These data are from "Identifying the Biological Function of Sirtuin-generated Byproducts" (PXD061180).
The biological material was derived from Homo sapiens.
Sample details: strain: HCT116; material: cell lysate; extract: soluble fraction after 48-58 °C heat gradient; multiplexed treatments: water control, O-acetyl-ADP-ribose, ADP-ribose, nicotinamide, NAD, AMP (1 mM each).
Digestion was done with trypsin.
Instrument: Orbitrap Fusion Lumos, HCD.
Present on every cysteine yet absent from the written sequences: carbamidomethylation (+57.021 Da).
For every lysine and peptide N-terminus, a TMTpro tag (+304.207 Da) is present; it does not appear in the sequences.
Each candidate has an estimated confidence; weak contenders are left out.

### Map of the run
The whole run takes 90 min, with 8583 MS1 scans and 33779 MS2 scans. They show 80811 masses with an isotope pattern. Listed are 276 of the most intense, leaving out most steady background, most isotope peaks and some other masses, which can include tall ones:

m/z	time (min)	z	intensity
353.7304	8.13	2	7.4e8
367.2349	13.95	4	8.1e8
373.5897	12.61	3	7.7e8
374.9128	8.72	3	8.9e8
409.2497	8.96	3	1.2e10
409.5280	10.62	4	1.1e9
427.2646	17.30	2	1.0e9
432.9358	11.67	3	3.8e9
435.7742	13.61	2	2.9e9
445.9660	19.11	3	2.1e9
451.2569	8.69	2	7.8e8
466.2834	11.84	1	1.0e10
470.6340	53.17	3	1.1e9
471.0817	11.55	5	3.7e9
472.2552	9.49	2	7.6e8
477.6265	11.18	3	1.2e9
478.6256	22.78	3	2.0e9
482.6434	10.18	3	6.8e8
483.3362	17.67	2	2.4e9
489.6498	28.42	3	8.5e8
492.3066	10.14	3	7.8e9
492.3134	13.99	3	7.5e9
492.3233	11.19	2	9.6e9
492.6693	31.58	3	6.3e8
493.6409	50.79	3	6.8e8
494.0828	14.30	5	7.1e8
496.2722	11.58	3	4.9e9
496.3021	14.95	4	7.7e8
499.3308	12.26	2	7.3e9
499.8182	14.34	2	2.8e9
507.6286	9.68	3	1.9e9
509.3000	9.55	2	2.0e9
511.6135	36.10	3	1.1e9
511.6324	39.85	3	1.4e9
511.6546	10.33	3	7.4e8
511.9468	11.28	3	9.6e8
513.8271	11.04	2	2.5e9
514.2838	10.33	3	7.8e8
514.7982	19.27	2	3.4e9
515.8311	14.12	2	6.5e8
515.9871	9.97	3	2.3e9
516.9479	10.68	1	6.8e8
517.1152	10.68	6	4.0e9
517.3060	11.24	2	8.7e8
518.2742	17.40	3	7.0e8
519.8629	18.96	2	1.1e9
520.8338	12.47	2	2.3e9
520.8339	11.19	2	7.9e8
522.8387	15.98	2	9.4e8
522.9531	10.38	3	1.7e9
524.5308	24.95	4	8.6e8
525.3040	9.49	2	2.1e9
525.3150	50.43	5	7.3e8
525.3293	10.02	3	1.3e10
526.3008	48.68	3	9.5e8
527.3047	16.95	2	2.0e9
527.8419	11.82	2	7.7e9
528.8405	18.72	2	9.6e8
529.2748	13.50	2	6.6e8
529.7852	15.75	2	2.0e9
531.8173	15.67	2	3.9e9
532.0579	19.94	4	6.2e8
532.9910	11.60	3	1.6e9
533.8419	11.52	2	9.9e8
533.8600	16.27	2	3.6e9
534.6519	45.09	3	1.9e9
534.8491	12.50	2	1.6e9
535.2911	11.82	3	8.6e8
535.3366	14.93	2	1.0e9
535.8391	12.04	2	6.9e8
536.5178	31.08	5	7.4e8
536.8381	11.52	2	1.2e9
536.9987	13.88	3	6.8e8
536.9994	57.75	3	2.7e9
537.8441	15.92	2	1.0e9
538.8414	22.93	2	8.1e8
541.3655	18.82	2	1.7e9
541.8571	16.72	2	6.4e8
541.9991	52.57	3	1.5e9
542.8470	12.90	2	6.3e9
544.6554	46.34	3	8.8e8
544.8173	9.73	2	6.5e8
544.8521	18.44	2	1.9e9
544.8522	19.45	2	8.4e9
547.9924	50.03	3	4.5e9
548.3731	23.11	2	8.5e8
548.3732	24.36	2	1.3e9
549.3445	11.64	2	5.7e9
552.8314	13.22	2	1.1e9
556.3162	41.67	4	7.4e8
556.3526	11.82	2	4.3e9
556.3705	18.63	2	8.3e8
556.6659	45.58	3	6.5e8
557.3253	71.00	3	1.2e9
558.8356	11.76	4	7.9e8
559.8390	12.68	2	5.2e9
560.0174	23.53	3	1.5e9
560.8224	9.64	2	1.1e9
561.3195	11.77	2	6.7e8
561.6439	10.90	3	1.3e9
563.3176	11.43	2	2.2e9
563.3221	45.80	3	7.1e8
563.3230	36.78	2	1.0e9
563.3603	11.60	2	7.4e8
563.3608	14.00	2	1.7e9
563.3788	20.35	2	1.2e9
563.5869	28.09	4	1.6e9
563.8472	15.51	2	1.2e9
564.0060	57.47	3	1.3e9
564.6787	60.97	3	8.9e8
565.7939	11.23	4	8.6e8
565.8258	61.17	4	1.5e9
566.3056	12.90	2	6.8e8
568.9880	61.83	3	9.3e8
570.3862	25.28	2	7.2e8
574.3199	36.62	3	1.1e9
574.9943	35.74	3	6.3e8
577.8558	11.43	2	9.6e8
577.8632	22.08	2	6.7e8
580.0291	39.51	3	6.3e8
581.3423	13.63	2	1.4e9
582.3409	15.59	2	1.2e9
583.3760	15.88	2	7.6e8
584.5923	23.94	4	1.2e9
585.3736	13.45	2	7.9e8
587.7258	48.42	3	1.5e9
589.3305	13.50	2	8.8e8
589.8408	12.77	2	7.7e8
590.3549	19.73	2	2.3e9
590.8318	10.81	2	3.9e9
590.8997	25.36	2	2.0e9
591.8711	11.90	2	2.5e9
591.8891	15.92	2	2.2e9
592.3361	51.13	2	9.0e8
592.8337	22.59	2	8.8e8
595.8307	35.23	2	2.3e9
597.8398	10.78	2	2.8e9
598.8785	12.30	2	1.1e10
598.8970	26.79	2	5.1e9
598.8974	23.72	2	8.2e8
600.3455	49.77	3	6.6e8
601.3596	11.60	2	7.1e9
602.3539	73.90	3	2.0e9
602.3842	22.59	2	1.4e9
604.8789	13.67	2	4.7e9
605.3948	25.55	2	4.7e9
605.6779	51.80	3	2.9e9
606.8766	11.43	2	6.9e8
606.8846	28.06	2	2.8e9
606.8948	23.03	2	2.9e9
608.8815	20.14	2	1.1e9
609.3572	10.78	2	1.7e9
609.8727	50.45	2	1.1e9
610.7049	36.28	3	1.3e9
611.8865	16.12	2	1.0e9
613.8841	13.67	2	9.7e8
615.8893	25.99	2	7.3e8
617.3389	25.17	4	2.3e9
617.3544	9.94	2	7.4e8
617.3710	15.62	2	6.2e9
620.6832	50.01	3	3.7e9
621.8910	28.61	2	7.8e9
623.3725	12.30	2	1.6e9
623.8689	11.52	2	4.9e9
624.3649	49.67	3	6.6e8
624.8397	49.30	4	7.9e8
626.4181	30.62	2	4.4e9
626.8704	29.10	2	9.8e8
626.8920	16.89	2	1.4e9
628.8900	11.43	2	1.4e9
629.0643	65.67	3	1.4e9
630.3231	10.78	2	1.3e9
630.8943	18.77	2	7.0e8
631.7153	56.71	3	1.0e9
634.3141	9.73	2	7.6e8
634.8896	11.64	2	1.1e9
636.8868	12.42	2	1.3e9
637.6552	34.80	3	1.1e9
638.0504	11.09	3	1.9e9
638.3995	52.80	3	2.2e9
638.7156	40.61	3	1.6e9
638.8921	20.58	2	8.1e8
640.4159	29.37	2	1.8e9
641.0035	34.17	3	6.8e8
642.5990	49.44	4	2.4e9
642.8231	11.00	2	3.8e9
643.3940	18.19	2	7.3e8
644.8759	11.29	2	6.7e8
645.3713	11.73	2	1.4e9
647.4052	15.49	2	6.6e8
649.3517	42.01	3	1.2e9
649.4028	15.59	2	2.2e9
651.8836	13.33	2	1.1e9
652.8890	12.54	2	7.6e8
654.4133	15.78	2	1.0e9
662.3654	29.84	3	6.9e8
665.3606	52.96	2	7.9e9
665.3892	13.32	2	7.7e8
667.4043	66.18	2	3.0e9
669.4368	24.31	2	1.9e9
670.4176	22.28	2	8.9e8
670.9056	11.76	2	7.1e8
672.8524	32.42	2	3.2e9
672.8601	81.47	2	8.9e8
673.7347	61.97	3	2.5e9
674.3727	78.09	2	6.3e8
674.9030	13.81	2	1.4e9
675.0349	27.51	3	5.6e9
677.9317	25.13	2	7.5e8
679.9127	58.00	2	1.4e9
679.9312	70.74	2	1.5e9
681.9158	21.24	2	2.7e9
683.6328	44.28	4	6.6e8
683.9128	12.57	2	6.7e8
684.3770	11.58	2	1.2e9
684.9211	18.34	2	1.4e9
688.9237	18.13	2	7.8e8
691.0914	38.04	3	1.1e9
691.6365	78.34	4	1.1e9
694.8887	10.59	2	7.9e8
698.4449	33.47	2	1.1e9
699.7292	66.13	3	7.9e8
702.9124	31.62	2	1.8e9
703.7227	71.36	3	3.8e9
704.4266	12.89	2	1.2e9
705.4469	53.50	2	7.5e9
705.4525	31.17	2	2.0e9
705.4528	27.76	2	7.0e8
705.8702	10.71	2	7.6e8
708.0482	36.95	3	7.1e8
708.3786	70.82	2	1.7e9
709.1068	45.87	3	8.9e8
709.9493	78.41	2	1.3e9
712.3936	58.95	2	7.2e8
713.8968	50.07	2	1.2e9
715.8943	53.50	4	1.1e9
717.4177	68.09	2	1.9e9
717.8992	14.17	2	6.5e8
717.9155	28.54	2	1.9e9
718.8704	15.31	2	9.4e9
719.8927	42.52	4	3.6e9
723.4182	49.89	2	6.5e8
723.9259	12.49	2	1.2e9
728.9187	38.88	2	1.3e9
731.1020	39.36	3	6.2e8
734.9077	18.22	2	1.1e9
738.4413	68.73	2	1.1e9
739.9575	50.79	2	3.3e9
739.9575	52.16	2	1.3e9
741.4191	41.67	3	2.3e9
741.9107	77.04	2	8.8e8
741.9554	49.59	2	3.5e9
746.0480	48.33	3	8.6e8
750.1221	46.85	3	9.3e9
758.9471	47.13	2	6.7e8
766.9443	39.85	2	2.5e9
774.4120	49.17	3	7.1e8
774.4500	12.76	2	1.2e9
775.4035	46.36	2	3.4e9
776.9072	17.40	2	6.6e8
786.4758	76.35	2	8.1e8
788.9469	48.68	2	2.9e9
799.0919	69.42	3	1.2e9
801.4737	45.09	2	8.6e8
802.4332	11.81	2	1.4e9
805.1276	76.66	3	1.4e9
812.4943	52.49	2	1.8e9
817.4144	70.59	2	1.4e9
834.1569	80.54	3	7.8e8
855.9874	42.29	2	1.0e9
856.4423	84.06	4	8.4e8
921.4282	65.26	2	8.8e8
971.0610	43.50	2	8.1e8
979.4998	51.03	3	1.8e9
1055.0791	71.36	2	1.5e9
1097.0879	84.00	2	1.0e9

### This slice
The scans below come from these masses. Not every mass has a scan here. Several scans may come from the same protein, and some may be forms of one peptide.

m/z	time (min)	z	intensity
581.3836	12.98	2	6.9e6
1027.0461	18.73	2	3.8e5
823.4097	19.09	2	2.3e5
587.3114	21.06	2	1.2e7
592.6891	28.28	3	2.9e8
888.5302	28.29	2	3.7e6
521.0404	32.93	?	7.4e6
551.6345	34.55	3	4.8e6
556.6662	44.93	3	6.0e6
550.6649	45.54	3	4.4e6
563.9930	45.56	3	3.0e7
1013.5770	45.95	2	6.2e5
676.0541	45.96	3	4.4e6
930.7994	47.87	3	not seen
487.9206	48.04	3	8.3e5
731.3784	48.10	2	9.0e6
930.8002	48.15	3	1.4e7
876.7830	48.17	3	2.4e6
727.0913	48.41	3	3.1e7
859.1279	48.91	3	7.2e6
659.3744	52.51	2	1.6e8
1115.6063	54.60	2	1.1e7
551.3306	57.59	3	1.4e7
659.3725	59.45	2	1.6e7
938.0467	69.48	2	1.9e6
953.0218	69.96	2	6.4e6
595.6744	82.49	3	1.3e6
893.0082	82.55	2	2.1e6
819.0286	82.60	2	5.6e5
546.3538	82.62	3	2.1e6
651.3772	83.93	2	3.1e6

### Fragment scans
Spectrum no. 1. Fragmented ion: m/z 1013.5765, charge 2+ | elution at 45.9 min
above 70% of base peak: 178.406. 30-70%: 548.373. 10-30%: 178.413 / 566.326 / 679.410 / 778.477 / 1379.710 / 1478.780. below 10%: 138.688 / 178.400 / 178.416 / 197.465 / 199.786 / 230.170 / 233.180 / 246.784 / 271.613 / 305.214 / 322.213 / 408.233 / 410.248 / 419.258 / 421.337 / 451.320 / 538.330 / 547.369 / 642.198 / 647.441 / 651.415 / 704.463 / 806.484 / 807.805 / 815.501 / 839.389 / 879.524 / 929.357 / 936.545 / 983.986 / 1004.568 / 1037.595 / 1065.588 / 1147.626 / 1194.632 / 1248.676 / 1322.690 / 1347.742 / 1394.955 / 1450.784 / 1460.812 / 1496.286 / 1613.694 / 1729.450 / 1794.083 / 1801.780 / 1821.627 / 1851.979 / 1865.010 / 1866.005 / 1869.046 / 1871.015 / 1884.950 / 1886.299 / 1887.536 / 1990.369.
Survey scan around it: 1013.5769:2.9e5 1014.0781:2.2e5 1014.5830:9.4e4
Possible sequences: {"NFIVTGEEQGVPK": 0.99}
Source protein: Methylmalonyl-CoA mutase, mitochondrial (MMUT, P22033)
Assigned peaks: tag ion = 305.214, b1 = 419.258, y1 = 451.320, a2 = 538.330, y2 = 548.373, b2 = 566.326, y3 = 647.441, a3 = 651.415, b3 = 679.410, y4 = 704.463, b4 = 778.477, y5-NH3 = 815.501, b5 = 879.524, b6 = 936.545, precursor-H2O++ = 1004.568, a7 = 1037.595, b7 = 1065.588, y8 = 1147.626, b8 = 1194.632, y9 = 1248.676, b9 = 1322.690, y10 = 1347.742, b10 = 1379.710, a11 = 1450.784, b11 = 1478.780

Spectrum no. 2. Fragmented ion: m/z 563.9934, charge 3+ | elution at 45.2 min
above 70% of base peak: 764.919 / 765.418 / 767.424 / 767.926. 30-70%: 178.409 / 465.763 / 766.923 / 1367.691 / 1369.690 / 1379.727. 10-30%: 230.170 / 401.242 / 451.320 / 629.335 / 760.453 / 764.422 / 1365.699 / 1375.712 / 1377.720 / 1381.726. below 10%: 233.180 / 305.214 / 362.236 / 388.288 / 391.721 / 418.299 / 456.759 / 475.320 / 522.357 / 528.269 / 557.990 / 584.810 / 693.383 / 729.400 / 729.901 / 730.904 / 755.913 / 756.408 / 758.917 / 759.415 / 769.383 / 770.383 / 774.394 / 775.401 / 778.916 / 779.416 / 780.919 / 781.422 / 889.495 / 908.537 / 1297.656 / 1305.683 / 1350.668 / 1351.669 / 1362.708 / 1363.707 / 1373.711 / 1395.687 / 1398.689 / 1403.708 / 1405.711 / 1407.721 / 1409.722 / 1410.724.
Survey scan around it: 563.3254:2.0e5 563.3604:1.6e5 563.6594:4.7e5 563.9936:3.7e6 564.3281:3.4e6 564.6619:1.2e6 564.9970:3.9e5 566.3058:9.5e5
Possible sequences: unassigned

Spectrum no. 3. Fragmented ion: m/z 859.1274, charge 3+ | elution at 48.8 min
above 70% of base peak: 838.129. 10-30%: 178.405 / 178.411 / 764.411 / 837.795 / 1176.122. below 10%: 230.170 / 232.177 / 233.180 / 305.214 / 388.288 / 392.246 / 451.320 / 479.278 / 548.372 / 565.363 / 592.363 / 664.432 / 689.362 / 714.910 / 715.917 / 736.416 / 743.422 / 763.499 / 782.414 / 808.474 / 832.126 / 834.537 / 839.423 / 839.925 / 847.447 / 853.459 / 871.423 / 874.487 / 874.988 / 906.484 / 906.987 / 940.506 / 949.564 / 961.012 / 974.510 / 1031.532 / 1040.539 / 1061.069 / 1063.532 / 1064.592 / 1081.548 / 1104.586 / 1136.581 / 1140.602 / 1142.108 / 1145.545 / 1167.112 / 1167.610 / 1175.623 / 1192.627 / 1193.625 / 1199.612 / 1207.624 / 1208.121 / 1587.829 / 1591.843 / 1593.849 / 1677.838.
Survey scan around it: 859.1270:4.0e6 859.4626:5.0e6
Possible sequences: {"SSLGDM[Oxidation]FSPIRDDAVVNK": 0.99}
Source protein: Protein NEDD1 (NEDD1, Q8NHV4)
Assigned peaks: tag ion = 305.214, b1 = 392.246, y1 = 451.320, b2 = 479.278, y2 = 565.363, b3 = 592.363, y3 = 664.432, y10++ = 715.917, a5 = 736.416, y4 = 763.499, b5 = 764.411, y5 = 834.537, precursor-CH4SO+++ = 837.795, b6-CH4SO = 847.447, precursor-NH3+++ = 853.459, b13++ = 871.423, y13-CH4SO++ = 874.487, y13-CH4SO++ iso1 = 874.988, y13++ = 906.484, y6 = 949.564, y16-NH3++ = 1040.539, y7 = 1064.592, b8-CH4SO = 1081.548, b8 = 1145.545, b13-CH4SO = 1677.838

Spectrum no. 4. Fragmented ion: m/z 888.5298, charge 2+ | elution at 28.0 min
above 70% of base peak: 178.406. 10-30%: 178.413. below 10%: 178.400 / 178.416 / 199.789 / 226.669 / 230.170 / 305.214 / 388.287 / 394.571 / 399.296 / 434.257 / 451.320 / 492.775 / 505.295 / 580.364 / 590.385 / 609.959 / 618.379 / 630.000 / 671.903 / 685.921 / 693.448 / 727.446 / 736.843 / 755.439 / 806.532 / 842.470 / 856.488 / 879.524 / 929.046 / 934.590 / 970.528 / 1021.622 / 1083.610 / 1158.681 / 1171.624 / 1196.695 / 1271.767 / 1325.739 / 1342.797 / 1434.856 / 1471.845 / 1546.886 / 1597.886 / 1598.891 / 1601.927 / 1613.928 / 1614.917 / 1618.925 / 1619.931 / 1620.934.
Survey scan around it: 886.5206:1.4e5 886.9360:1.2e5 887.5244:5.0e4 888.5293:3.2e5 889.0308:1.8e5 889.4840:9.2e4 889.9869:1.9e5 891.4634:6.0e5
Possible sequences: {"EAIHSQLLEK": 0.99}
Source protein: Prefoldin subunit 1 (PFDN1, O60925)
Assigned peaks: tag ion = 305.214, b1 = 434.257, y1 = 451.320, b2 = 505.295, y2 = 580.364, a3 = 590.385, b3 = 618.379, y9++ = 671.903, y3 = 693.448, a4 = 727.446, b4 = 755.439, y4 = 806.532, b5 = 842.470, precursor-H2O++ = 879.524, y5 = 934.590, b6 = 970.528, y6 = 1021.622, b7 = 1083.610, y7 = 1158.681, b8 = 1196.695, y8 = 1271.767, b9 = 1325.739, y9 = 1342.797

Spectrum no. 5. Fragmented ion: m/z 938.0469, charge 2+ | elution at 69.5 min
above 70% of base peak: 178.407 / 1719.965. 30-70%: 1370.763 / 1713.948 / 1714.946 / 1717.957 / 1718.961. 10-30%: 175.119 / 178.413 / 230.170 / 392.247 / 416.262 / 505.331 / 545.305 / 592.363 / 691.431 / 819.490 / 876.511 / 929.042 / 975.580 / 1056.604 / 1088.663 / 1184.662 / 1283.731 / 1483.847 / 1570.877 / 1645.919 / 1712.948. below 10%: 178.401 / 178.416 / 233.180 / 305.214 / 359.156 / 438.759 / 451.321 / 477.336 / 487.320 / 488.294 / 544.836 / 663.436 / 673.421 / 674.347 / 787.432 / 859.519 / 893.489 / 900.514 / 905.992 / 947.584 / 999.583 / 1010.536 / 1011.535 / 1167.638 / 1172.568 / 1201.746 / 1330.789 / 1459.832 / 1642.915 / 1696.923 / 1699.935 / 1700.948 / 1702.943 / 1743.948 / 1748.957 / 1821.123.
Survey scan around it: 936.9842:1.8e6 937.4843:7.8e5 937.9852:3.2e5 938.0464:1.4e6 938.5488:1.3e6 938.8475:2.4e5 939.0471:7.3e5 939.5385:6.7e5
Possible sequences: {"SISVQGVILEEQLR": 0.99}
Source protein: Protein MMS22-like (MMS22L, Q6ZRQ5)
Assigned peaks: y1 = 175.119, tag ion = 305.214, b1 = 392.247, y3 = 416.262, a2 = 477.336, b2-H2O = 487.320, b2 = 505.331, y4 = 545.305, b3 = 592.363, a4 = 663.436, b4-H2O = 673.421, y5 = 674.347, b4 = 691.431, y6 = 787.432, b5 = 819.490, b6 = 876.511, y7 = 900.514, precursor-H2O++ = 929.042, a7 = 947.584, b7 = 975.580, y8 = 999.583, y9 = 1056.604, b8 = 1088.663, y10-NH3 = 1167.638, y10 = 1184.662, b9 = 1201.746, y11 = 1283.731, b10 = 1330.789, y12 = 1370.763, b11 = 1459.832, y13 = 1483.847, b12-NH3 = 1570.877

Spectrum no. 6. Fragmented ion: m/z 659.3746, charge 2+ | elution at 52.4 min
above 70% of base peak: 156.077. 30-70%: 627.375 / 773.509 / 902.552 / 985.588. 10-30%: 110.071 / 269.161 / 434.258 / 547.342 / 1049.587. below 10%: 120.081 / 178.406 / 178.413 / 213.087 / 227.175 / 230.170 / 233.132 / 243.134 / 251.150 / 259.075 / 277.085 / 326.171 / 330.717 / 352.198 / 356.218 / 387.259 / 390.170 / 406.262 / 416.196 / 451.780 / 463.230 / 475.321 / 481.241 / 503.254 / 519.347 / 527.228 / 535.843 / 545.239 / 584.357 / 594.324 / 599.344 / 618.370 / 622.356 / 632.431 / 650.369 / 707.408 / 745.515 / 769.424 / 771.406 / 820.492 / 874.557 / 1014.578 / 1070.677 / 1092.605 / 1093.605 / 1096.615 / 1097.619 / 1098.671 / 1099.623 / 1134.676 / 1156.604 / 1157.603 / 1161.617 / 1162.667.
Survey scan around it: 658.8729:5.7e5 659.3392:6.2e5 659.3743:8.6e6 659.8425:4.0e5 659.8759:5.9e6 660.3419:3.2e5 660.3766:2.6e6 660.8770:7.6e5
Possible sequences: {"EILLEM[Oxidation]IH": 0.99}
Source protein: BAG family molecular chaperone regulator 2 (BAG2, O95816)
Assigned peaks: immonium H = 110.071, y1 = 156.077, internal IL = 227.175, internal LE = 243.134, y2-H2O = 251.150, internal EM[Oxidation]-H2O = 259.075, y2 = 269.161, internal EM[Oxidation] = 277.085, y3-CH4SO = 352.198, internal LLE = 356.218, internal LEM[Oxidation] = 390.170, a1 = 406.262, y3 = 416.196, b1 = 434.258, y4-CH4SO = 481.241, internal LLEM[Oxidation] = 503.254, a2 = 519.347, y4-H2O = 527.228, y4 = 545.239, b2 = 547.342, y5-CH4SO = 594.324, precursor-CH4SO++ = 627.375, a3 = 632.431, precursor-H2O++ = 650.369, y6-CH4SO = 707.408, a4 = 745.515, y6 = 771.406, b4 = 773.509, y7-CH4SO = 820.492, a5 = 874.557, b5 = 902.552, b6-CH4SO = 985.588, b6 = 1049.587, b7-CH4SO = 1098.671, a7 = 1134.676, b7 = 1162.667

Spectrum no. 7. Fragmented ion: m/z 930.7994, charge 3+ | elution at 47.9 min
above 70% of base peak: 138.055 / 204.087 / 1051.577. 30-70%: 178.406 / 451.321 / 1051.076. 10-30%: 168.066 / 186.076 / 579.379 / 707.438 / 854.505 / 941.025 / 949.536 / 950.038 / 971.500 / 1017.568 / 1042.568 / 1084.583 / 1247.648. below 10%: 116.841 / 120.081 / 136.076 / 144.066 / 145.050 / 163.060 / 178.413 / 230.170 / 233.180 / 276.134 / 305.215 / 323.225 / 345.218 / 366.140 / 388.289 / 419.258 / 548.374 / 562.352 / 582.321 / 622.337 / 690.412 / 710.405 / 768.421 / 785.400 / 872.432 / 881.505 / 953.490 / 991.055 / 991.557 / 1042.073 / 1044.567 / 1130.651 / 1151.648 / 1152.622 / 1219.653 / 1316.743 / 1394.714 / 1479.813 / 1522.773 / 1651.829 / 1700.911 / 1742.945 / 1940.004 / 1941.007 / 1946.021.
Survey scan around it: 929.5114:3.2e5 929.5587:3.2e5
Possible sequences: {"N[Glycan:HexNAc2Hex3]YSVLYFQQK": 0.90}
Source protein: Lysosomal Pro-X carboxypeptidase (PRCP, P42785)
Assigned peaks: immonium F = 120.081, immonium Y = 136.076, ox HexNAc fragment = 138.055, ox HexNAc fragment = 144.066, ox HexNAc-2H2O = 168.066, ox HexNAc-H2O = 186.076, ox HexNAc = 204.087, internal FQ = 276.134, tag ion = 305.215, ox HexHexNAc = 366.140, b1 = 419.258, y1 = 451.321, y2-NH3 = 562.352, y2 = 579.379, b2 = 582.321, y3-NH3 = 690.412, y3 = 707.438, b4 = 768.421, y4 = 854.505, b5 = 881.505, Y0++ = 949.536, Y0++ iso1 = 950.038, y5 = 1017.568, b6 = 1044.567, Y1++ = 1051.076, Y1++ iso1 = 1051.577, y6 = 1130.651, Y2++ = 1152.622, y8 = 1316.743, y9 = 1479.813

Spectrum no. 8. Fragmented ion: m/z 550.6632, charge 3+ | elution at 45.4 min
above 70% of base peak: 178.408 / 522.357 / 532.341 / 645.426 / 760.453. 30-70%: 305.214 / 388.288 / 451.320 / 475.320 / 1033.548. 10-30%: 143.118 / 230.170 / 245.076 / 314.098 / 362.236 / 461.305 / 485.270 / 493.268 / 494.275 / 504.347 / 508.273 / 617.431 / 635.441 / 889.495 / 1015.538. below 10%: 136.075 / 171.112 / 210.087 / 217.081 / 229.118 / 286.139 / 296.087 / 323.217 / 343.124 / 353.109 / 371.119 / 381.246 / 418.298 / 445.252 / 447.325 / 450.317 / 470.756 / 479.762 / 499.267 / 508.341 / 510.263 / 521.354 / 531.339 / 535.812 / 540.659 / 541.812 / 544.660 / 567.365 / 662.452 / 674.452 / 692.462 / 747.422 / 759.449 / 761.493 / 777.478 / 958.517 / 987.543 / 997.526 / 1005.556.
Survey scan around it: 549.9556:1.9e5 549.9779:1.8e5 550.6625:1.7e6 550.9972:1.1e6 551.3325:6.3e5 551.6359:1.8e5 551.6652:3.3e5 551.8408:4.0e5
Possible sequences: {"GLGLDES[Dehydrated]GLAK": 0.90}
Source protein: RuvB-like 1 (RUVBL1, Q9Y265)
Assigned peaks: internal LG-CO = 143.118, internal LG = 171.112, internal DE-CO = 217.081, internal LD = 229.118, internal DE = 245.076, internal GLD = 286.139, internal DES[Dehydrated]-H2O = 296.087, tag ion = 305.214, internal DES[Dehydrated] = 314.098, b1 = 362.236, internal DES[Dehydrated]G = 371.119, y5++ = 381.246, a2 = 447.325, y1 = 451.320, b2 = 475.320, y7-H2O++ = 494.275, a3 = 504.347, y2 = 522.357, b3 = 532.341, precursor-H2O+++ = 544.660, y3-H2O = 617.431, y3 = 635.441, b4 = 645.426, y4-H2O = 674.452, y4 = 692.462, b5 = 760.453, b6 = 889.495, b7 = 958.517, y7-H2O = 987.543, b8-H2O = 997.526, y7 = 1005.556, b8 = 1015.538

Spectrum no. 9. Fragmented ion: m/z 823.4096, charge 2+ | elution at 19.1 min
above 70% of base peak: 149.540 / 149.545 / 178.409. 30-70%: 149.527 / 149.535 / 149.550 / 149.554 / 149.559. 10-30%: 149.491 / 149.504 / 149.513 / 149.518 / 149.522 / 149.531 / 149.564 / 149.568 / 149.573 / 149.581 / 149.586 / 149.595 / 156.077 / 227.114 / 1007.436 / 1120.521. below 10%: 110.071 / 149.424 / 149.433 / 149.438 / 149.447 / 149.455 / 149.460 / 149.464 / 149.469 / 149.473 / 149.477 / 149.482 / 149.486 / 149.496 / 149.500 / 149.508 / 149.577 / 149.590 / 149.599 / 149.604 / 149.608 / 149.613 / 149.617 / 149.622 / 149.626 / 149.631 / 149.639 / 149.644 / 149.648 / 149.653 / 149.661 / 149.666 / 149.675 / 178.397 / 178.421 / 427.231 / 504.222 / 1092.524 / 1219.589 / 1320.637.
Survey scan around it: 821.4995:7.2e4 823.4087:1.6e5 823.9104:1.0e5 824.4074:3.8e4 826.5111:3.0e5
Possible sequences: {"CGGPGCGGLVTVAH": 0.75, "other": 0.25}
Source protein: Laminin subunit beta-1 (LAMB1, P07942), if the peptide is right
Assigned peaks: immonium H = 110.071, y1 = 156.077, y2 = 227.114, y4 = 427.231, b8 = 1007.436, a9 = 1092.524, b9 = 1120.521, b10 = 1219.589, b11 = 1320.637

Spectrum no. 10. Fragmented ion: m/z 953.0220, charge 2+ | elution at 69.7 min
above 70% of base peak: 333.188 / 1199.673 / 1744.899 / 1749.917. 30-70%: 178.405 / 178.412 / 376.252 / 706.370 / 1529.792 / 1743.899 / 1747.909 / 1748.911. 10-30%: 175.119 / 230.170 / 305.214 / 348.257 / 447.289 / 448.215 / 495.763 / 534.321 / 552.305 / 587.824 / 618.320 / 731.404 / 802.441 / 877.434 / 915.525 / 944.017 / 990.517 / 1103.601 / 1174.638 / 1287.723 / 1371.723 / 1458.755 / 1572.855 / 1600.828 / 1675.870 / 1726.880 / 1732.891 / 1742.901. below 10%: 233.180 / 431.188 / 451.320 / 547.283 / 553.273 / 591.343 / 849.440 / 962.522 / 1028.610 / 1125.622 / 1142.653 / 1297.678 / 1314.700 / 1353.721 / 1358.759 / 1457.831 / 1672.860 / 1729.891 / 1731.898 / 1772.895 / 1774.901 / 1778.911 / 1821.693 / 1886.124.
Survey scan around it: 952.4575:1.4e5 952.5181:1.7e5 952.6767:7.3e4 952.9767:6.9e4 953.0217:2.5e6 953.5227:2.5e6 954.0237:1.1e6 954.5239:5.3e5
Possible sequences: {"AASGDGNILALAVDASR": 0.99}
Source protein: Methylmalonyl-CoA mutase, mitochondrial (MMUT, P22033)
Assigned peaks: y1 = 175.119, tag ion = 305.214, y3 = 333.188, a1 = 348.257, b1 = 376.252, y4-NH3 = 431.188, b2 = 447.289, y4 = 448.215, b3 = 534.321, y5 = 547.283, b4 = 591.343, y6 = 618.320, b5 = 706.370, y7 = 731.404, y8 = 802.441, a7 = 849.440, b7 = 877.434, y9 = 915.525, precursor-H2O++ = 944.017, a8 = 962.522, b8 = 990.517, y10 = 1028.610, b9 = 1103.601, y11-NH3 = 1125.622, y11 = 1142.653, b10 = 1174.638, y12 = 1199.673, b11 = 1287.723, y13-NH3 = 1297.678, y13 = 1314.700, y14-H2O = 1353.721, b12 = 1358.759, y14 = 1371.723, b13 = 1457.831, y15 = 1458.755, y16 = 1529.792, b14 = 1572.855

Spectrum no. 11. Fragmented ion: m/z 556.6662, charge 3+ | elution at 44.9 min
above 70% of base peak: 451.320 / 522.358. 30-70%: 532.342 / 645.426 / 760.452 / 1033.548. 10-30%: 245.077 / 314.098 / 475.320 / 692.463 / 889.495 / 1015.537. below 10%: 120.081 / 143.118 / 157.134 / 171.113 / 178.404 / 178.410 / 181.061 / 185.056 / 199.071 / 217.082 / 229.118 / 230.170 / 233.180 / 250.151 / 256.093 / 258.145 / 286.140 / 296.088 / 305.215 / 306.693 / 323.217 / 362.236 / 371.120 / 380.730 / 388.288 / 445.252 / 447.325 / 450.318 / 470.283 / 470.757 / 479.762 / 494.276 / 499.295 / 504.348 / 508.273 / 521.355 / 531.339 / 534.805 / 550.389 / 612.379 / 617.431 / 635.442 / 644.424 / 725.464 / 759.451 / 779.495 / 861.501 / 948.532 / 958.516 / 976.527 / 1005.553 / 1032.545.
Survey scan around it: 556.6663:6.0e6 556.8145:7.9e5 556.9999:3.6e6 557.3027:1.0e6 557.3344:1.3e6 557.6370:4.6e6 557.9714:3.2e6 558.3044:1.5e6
Relative to scan 8, this peptide measures about 18.01 Da heavier. The peaks in common include that scan's b3, b4, b5, b6, y1, y2, y3 and y4. Moved by the same mass: that scan's b7 to 976.527, b8 to 1033.548.
Possible sequences: {"GLGLDESGLAK": 0.99}
Source protein: RuvB-like 1 (RUVBL1, Q9Y265)
Assigned peaks: internal LG-CO = 143.118, internal LG = 171.113, internal ES-H2O = 199.071, internal ES = 217.082, internal LD = 229.118, internal DE = 245.077, internal SGL = 258.145, internal GLD = 286.140, tag ion = 305.215, b1 = 362.236, a2 = 447.325, y1 = 451.320, b2 = 475.320, a3 = 504.348, y2 = 522.358, b3 = 532.342, y3-H2O = 617.431, y3 = 635.442, b4 = 645.426, y4 = 692.463, b5 = 760.452, y5 = 779.495, a6 = 861.501, b6 = 889.495, a7 = 948.532, b7-H2O = 958.516, b7 = 976.527, y7-H2O = 1005.553, b8-H2O = 1015.537, b8 = 1033.548

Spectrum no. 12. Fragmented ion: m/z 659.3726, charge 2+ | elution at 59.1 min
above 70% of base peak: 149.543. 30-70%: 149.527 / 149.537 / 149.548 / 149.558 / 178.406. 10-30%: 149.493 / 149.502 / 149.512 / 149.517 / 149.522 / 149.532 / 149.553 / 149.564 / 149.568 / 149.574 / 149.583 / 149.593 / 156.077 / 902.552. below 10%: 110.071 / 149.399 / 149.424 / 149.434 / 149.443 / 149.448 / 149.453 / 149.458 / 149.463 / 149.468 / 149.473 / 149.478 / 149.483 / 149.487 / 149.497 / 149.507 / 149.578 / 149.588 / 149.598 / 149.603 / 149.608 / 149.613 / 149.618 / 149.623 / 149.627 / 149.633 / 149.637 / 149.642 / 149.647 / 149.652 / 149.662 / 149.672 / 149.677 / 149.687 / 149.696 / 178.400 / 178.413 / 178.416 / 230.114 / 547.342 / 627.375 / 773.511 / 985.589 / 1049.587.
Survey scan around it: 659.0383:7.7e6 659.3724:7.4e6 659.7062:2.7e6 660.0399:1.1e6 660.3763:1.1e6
Possible sequences: {"EILLEM[Oxidation]IH": 0.45, "other": 0.55}
Source protein: BAG family molecular chaperone regulator 2 (BAG2, O95816), if the peptide is right
Assigned peaks: immonium H = 110.071, y1 = 156.077, b2 = 547.342, precursor-CH4SO++ = 627.375, b4 = 773.511, b5 = 902.552, b6-CH4SO = 985.589, b6 = 1049.587

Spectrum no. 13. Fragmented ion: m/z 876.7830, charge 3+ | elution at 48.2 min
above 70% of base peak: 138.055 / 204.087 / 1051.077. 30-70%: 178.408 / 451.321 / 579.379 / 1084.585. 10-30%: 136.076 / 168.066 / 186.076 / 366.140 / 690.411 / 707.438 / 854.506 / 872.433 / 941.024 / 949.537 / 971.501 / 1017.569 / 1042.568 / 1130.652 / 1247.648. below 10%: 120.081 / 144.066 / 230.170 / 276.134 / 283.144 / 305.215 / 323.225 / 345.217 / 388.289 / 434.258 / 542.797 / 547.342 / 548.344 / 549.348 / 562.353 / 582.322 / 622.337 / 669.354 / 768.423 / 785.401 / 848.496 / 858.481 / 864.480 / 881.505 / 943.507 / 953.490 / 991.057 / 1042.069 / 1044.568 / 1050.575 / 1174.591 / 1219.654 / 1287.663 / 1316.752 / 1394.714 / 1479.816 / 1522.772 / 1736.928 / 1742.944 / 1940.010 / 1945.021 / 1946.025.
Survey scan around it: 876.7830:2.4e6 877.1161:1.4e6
Possible sequences: {"N[Glycan:HexNAc2Hex2]YSVLYFQQK": 0.90}
Source protein: Lysosomal Pro-X carboxypeptidase (PRCP, P42785)
Assigned peaks: immonium F = 120.081, immonium Y = 136.076, ox HexNAc fragment = 138.055, ox HexNAc fragment = 144.066, ox HexNAc-2H2O = 168.066, ox HexNAc-H2O = 186.076, ox HexNAc = 204.087, internal FQ = 276.134, tag ion = 305.215, ox HexHexNAc = 366.140, y1 = 451.321, y2-NH3 = 562.353, y2 = 579.379, b2 = 582.322, b3 = 669.354, y3-NH3 = 690.411, y3 = 707.438, b4 = 768.423, y4 = 854.506, b5-NH3 = 864.480, b5 = 881.505, Y0++ = 949.537, y5 = 1017.569, b6 = 1044.568, Y1++ = 1051.077, y6 = 1130.652, y8 = 1316.752, y9 = 1479.816

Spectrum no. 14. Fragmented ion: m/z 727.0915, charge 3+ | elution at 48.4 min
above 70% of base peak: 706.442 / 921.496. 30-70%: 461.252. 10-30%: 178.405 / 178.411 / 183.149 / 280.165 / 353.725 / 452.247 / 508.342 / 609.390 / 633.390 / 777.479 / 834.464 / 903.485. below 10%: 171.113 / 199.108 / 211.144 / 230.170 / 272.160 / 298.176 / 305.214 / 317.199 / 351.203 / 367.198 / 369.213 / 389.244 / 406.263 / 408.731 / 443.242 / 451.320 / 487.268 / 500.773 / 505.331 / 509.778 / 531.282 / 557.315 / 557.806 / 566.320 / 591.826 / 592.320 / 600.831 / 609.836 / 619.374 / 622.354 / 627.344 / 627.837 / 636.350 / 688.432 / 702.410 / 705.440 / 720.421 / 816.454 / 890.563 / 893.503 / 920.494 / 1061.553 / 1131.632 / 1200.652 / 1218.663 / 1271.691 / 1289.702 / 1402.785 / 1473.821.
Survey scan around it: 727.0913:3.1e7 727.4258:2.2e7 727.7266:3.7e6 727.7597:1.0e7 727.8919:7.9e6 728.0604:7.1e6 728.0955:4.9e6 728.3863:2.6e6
Possible sequences: {"TVQSNSPISALAPTGK": 0.99}
Source protein: Vesicle-associated membrane protein-associated protein B/C (VAPB, O95292)
Assigned peaks: internal PT-CO = 171.113, internal PI-CO = 183.149, internal PT = 199.108, internal PI = 211.144, internal ISA = 272.160, internal SPI-H2O = 280.165, internal SPI = 298.176, tag ion = 305.214, y4++ = 353.725, internal PISA = 369.213, y5++ = 389.244, b1 = 406.263, y1 = 451.320, b2 = 505.331, y2 = 508.342, y3 = 609.390, b3 = 633.390, y4-H2O = 688.432, b4-H2O = 702.410, y4 = 706.442, b4 = 720.421, y5 = 777.479, b5-H2O = 816.454, b5 = 834.464, y6 = 890.563, a6 = 893.503, b6-H2O = 903.485, b6 = 921.496, b8 = 1131.632, b9-H2O = 1200.652, b9 = 1218.663, b10-H2O = 1271.691, b10 = 1289.702, b11 = 1402.785, b12 = 1473.821

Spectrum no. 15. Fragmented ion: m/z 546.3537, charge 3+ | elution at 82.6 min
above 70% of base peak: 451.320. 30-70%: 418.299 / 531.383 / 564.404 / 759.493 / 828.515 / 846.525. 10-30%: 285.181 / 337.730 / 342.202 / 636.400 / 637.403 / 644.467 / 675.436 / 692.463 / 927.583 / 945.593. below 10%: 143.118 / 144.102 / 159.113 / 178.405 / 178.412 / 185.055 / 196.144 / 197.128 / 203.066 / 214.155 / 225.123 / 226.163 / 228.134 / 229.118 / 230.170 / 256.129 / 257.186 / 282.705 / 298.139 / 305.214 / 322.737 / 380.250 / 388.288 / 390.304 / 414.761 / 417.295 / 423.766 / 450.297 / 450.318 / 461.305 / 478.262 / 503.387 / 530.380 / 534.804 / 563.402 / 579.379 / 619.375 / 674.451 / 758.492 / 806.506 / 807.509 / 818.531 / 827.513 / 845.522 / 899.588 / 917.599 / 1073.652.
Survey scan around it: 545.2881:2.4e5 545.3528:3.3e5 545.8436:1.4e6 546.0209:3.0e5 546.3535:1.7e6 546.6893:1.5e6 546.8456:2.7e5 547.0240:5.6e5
Possible sequences: {"ILLDSVQLK": 0.99}
Source protein: 1-phosphatidylinositol 3-phosphate 5-kinase (PIKFYVE, Q9Y2I7)
Assigned peaks: internal DS-H2O = 185.055, internal DS = 203.066, y1++ = 226.163, internal VQ = 228.134, internal LD = 229.118, y2++ = 282.705, tag ion = 305.214, internal LLD = 342.202, a1 = 390.304, b1 = 418.299, y1 = 451.320, a2 = 503.387, b2 = 531.383, y2 = 564.404, b3 = 644.467, y3-H2O = 674.451, y3-NH3 = 675.436, y3 = 692.463, b4 = 759.493, a5 = 818.531, b5-H2O = 828.515, b5 = 846.525, a6 = 917.599, b6-H2O = 927.583, b6 = 945.593, b7 = 1073.652

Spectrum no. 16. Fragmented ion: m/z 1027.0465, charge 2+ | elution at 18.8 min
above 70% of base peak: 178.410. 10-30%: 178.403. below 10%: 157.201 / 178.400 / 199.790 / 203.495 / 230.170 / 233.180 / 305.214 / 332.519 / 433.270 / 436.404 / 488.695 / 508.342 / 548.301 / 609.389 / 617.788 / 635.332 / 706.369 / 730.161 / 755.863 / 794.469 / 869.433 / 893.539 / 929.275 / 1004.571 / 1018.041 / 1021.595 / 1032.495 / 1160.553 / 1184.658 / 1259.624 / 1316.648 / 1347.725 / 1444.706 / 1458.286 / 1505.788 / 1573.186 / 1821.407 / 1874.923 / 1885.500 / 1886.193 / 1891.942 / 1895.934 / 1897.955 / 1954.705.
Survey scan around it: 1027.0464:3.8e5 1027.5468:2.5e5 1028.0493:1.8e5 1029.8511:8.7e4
Possible sequences: {"GADSAYYQVGQTGK": 0.99}
Source protein: 1-phosphatidylinositol 3-phosphate 5-kinase (PIKFYVE, Q9Y2I7)
Assigned peaks: tag ion = 305.214, b2 = 433.270, y2 = 508.342, b3 = 548.301, y3 = 609.389, b4 = 635.332, b5 = 706.369, y5 = 794.469, b6 = 869.433, y6 = 893.539, y7-NH3 = 1004.571, precursor-H2O++ = 1018.041, y7 = 1021.595, b7 = 1032.495, b8 = 1160.553, y8 = 1184.658, b9 = 1259.624, b10 = 1316.648, y9 = 1347.725, b11 = 1444.706, y11 = 1505.788

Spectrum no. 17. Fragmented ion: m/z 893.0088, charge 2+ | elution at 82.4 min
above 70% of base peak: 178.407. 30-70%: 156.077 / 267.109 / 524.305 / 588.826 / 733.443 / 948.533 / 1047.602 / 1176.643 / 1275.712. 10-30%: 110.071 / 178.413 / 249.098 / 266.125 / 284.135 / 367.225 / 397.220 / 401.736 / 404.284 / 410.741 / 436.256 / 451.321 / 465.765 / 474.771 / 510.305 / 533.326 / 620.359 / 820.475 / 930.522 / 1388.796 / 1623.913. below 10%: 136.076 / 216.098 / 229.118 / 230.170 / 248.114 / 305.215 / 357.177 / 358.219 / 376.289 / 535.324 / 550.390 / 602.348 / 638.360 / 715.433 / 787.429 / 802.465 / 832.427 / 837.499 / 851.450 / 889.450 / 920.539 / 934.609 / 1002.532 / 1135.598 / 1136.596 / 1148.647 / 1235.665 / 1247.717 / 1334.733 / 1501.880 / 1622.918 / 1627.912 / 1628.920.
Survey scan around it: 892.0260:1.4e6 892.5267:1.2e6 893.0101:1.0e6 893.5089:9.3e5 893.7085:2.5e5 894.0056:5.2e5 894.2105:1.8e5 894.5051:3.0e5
Possible sequences: {"VESLSQVEVILQH": 0.99}
Source protein: Laminin subunit beta-1 (LAMB1, P07942)
Assigned peaks: immonium H = 110.071, y1 = 156.077, internal SQ = 216.098, internal VE = 229.118, y2-H2O = 266.125, y2-NH3 = 267.109, y2 = 284.135, tag ion = 305.215, internal QVE = 357.177, a1 = 376.289, y3 = 397.220, b1 = 404.284, y4 = 510.305, b2 = 533.326, b3-H2O = 602.348, b3 = 620.359, b4-H2O = 715.433, b4 = 733.443, b5-H2O = 802.465, b5 = 820.475, a6 = 920.539, b6-H2O = 930.522, b6 = 948.533, b7 = 1047.602, a8 = 1148.647, b8 = 1176.643, y11-NH3 = 1235.665, a9 = 1247.717, b9 = 1275.712, b10 = 1388.796, b11 = 1501.880

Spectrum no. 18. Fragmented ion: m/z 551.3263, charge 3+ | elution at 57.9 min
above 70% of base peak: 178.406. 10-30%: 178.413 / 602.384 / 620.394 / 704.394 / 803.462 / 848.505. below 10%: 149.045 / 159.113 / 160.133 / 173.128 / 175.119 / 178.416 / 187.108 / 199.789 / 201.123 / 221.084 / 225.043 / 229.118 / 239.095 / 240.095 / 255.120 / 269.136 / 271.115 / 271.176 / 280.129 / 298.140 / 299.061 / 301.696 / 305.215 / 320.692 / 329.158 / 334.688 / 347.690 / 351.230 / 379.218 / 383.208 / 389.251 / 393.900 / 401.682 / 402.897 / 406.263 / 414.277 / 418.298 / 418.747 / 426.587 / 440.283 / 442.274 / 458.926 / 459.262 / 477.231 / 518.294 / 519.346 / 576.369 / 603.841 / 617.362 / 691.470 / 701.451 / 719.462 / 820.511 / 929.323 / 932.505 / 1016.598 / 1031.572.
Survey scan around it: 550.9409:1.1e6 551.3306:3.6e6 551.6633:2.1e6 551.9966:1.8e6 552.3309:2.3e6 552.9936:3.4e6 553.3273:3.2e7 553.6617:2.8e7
Possible sequences: {"TLTVEVSVETIR at M+1": 0.99}
Source protein: BAG family molecular chaperone regulator 2 (BAG2, O95816)
Assigned peaks: y1 = 175.119, y2-NH3 = 271.176, tag ion = 305.215, y3 = 389.251, b1 = 406.263, y4 = 518.294, b2 = 519.346, b3-H2O = 602.384, y5 = 617.362, b3 = 620.394, a4 = 691.470, b4-H2O = 701.451, y6 = 704.394, b4 = 719.462, y7 = 803.462, a5 = 820.511, b5 = 848.505, y8 = 932.505, b7-H2O = 1016.598, y9 = 1031.572

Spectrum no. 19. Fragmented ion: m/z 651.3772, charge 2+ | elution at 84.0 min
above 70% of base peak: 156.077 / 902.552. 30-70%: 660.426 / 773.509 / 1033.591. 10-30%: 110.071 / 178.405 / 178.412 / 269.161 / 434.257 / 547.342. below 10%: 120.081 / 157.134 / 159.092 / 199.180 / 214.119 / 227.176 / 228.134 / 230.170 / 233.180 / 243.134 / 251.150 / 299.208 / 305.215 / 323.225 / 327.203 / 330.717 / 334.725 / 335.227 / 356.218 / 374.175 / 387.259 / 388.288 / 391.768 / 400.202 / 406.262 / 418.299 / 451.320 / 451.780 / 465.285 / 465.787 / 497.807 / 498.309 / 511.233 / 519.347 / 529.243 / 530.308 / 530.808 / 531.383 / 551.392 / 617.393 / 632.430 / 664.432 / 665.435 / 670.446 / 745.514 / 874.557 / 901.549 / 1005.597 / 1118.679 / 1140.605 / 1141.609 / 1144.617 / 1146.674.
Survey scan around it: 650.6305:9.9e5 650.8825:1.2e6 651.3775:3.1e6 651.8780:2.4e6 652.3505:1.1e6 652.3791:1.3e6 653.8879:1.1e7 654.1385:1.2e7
Against scan 6, the neutral mass is about 15.99 Da lighter. Recurring here: scan 6's b1, b2, b4, b5, y1 and y2. Moved by the same mass: that scan's b6 to 1033.591, b7 to 1146.674, y3 to 400.202, y4 to 529.243.
Possible sequences: {"EILLEMIH": 0.99}
Source protein: BAG family molecular chaperone regulator 2 (BAG2, O95816)
Assigned peaks: immonium H = 110.071, y1 = 156.077, internal IL-CO = 199.180, internal IL = 227.176, internal LE = 243.134, y2-H2O = 251.150, y2 = 269.161, tag ion = 305.215, internal LLE = 356.218, internal LEM = 374.175, y3 = 400.202, a1 = 406.262, b1 = 434.257, y4-H2O = 511.233, a2 = 519.347, y4 = 529.243, b2 = 547.342, a3 = 632.430, b3 = 660.426, a4 = 745.514, b4 = 773.509, a5 = 874.557, b5 = 902.552, a6 = 1005.597, b6 = 1033.591, a7 = 1118.679, b7 = 1146.674

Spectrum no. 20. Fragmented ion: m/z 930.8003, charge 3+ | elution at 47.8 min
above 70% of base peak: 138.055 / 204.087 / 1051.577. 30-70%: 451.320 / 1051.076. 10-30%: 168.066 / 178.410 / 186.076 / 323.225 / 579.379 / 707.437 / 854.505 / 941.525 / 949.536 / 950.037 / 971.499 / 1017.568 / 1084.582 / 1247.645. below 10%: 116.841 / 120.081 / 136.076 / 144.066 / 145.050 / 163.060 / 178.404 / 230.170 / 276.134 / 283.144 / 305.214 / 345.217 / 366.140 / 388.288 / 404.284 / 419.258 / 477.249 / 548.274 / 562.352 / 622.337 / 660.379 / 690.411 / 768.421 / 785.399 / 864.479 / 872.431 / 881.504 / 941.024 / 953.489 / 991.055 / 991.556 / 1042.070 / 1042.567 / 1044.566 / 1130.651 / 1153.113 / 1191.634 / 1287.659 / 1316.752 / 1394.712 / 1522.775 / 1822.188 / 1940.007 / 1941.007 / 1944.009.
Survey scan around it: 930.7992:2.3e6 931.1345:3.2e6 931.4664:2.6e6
Possible sequences: {"N[Glycan:HexNAc2Hex3]YSVLYFQQK": 0.90}
Source protein: Lysosomal Pro-X carboxypeptidase (PRCP, P42785)
Assigned peaks: immonium F = 120.081, immonium Y = 136.076, ox HexNAc fragment = 138.055, ox HexNAc fragment = 144.066, ox HexNAc-2H2O = 168.066, ox HexNAc-H2O = 186.076, ox HexNAc = 204.087, internal FQ = 276.134, tag ion = 305.214, ox HexHexNAc = 366.140, b1 = 419.258, y1 = 451.320, y2-NH3 = 562.352, y2 = 579.379, y3-NH3 = 690.411, y3 = 707.437, b4 = 768.421, y4 = 854.505, b5-NH3 = 864.479, b5 = 881.504, Y0++ = 949.536, Y0++ iso1 = 950.037, y5 = 1017.568, b6 = 1044.566, Y1++ = 1051.076, Y1++ iso1 = 1051.577, y6 = 1130.651, b7 = 1191.634, y8 = 1316.752

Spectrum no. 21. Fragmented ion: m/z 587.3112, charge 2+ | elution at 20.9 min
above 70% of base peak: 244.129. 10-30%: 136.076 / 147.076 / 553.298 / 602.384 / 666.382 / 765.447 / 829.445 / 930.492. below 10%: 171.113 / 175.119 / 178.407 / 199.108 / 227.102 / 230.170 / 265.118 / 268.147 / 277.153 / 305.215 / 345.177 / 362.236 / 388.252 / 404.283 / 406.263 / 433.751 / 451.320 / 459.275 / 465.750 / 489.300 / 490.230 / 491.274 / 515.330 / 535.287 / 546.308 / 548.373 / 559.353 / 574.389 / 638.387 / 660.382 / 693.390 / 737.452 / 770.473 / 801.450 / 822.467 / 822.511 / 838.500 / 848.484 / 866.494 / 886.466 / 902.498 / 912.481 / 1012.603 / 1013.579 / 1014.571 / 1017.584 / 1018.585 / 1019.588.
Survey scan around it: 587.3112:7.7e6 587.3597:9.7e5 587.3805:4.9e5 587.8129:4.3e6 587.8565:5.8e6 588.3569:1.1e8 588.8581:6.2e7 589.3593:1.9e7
Possible sequences: {"TM[Oxidation]LYTPQ": 0.99}
Source protein: RuvB-like 1 (RUVBL1, Q9Y265)
Assigned peaks: immonium Y = 136.076, y1 = 147.076, internal TP-CO = 171.113, internal TP = 199.108, y2-NH3 = 227.102, y2 = 244.129, internal YT = 265.118, internal LY = 277.153, tag ion = 305.215, y3 = 345.177, b1 = 406.263, b2-CH4SO = 489.300, y4-H2O = 490.230, b2-H2O = 535.287, b2 = 553.298, b3-CH4SO = 602.384, a3 = 638.387, b3 = 666.382, b4-CH4SO = 765.447, a4 = 801.450, b4 = 829.445, b5-CH4SO = 866.494, a5 = 902.498, b5-H2O = 912.481, b5 = 930.492

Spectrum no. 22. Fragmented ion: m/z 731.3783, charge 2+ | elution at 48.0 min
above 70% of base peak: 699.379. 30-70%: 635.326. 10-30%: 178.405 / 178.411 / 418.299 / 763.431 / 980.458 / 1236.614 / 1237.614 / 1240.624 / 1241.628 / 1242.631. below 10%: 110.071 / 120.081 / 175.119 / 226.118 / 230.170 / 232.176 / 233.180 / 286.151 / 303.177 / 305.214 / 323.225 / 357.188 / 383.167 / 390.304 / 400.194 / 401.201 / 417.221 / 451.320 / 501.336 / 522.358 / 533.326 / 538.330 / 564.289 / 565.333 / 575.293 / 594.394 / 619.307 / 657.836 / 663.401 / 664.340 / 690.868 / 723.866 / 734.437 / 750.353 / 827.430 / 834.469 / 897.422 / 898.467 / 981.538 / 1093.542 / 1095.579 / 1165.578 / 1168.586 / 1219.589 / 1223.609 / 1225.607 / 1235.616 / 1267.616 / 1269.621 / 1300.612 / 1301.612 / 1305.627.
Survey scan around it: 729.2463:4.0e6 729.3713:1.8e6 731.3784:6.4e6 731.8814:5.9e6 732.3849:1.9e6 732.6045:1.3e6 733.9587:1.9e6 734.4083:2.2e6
Possible sequences: {"LM[Oxidation]FDAFNQR": 0.99}
Source protein: Phagosome assembly factor 1 (PHAF1, Q9BSU1)
Assigned peaks: immonium F = 120.081, y1 = 175.119, y2-NH3 = 286.151, y2 = 303.177, tag ion = 305.214, a1 = 390.304, y3-NH3 = 400.194, y3 = 417.221, b1 = 418.299, b2-CH4SO = 501.336, y4 = 564.289, b2 = 565.333, y5 = 635.326, precursor-CH4SO++ = 699.379, y6 = 750.353, b4-CH4SO = 763.431, b4 = 827.430, b5-CH4SO = 834.469, y7 = 897.422, b5 = 898.467, y8-CH4SO = 980.458, b6-CH4SO = 981.538, b7-CH4SO = 1095.579, b8-H2O = 1269.621

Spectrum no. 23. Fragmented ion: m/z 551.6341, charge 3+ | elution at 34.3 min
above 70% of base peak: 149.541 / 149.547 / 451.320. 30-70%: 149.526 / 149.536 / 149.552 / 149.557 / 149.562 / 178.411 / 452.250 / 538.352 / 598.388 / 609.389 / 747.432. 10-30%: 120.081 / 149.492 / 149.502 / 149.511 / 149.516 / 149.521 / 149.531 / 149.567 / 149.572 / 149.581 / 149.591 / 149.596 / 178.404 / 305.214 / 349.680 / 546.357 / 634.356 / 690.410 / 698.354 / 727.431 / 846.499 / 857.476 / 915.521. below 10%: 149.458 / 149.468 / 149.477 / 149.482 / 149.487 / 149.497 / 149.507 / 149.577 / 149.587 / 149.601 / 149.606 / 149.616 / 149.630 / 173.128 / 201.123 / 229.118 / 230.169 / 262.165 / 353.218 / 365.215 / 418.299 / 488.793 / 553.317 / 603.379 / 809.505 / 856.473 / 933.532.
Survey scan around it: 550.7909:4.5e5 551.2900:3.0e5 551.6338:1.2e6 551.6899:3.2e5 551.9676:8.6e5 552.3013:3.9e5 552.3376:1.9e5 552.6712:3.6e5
Possible sequences: {"M[Oxidation]VM[Oxidation]VEEFK": 0.99}
Source protein: Poly(A) polymerase alpha (PAPOLA, P51003)
Assigned peaks: immonium F = 120.081, tag ion = 305.214, y1 = 451.320, b1 = 452.250, y2 = 598.388, b3-CH4SO = 634.356, b3 = 698.354, y3 = 727.431, y4 = 856.473

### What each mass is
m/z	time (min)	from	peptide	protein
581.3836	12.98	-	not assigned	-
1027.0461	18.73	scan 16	GADSAYYQVGQTGK	PIKFYVE
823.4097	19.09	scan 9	CGGPGCGGLVTVAH (uncertain)	LAMB1, if the peptide is right
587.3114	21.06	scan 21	TM[Oxidation]LYTPQ	RUVBL1
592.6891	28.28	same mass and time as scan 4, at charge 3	EAIHSQLLEK	PFDN1
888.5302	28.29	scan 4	EAIHSQLLEK	PFDN1
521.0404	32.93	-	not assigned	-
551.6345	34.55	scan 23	M[Oxidation]VM[Oxidation]VEEFK	PAPOLA
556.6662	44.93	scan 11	GLGLDESGLAK	RUVBL1
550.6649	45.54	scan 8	GLGLDES[Dehydrated]GLAK	RUVBL1
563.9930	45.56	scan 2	not assigned	-
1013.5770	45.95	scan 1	NFIVTGEEQGVPK	MMUT
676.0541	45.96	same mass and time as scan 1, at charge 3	NFIVTGEEQGVPK	MMUT
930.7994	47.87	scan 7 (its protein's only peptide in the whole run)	N[Glycan:HexNAc2Hex3]YSVLYFQQK	PRCP (rests on one peptide)
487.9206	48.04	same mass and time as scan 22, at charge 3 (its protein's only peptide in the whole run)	LM[Oxidation]FDAFNQR	PHAF1 (rests on one peptide)
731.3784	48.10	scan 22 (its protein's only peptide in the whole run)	LM[Oxidation]FDAFNQR	PHAF1 (rests on one peptide)
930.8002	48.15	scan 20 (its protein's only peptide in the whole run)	N[Glycan:HexNAc2Hex3]YSVLYFQQK	PRCP (rests on one peptide)
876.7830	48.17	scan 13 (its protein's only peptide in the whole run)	N[Glycan:HexNAc2Hex2]YSVLYFQQK	PRCP (rests on one peptide)
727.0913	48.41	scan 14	TVQSNSPISALAPTGK	VAPB
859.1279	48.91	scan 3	SSLGDM[Oxidation]FSPIRDDAVVNK	NEDD1
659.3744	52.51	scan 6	EILLEM[Oxidation]IH	BAG2
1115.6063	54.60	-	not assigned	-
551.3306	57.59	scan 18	TLTVEVSVETIR at M+1	BAG2
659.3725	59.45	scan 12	EILLEM[Oxidation]IH (only a guess)	BAG2, if the peptide is right
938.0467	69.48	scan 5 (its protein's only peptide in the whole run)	SISVQGVILEEQLR	MMS22L (rests on one peptide)
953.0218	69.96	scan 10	AASGDGNILALAVDASR	MMUT
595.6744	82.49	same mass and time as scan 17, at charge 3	VESLSQVEVILQH	LAMB1
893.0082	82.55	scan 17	VESLSQVEVILQH	LAMB1
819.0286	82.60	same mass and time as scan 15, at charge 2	ILLDSVQLK	PIKFYVE
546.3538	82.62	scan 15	ILLDSVQLK	PIKFYVE
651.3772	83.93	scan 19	EILLEMIH	BAG2

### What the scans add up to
- Scans 1 and 10: 2 peptides of Methylmalonyl-CoA mutase, mitochondrial (MMUT, P22033). These scans cover residues 198-210 and 541-557 of its 750 residues.
- Scans 6, 18 and 19: 2 peptides of BAG family molecular chaperone regulator 2 (BAG2, O95816). These scans cover residues 54-61 and 91-102 of its 211 residues. Scan 12 may belong here too.
- Scans 8, 11 and 21: 2 peptides of RuvB-like 1 (RUVBL1, Q9Y265). These scans cover residues 23-33 and 363-369 of its 456 residues.
- Scans 15 and 16: 2 peptides of 1-phosphatidylinositol 3-phosphate 5-kinase (PIKFYVE, Q9Y2I7). These scans cover residues 348-356 and 1767-1780 of its 2098 residues.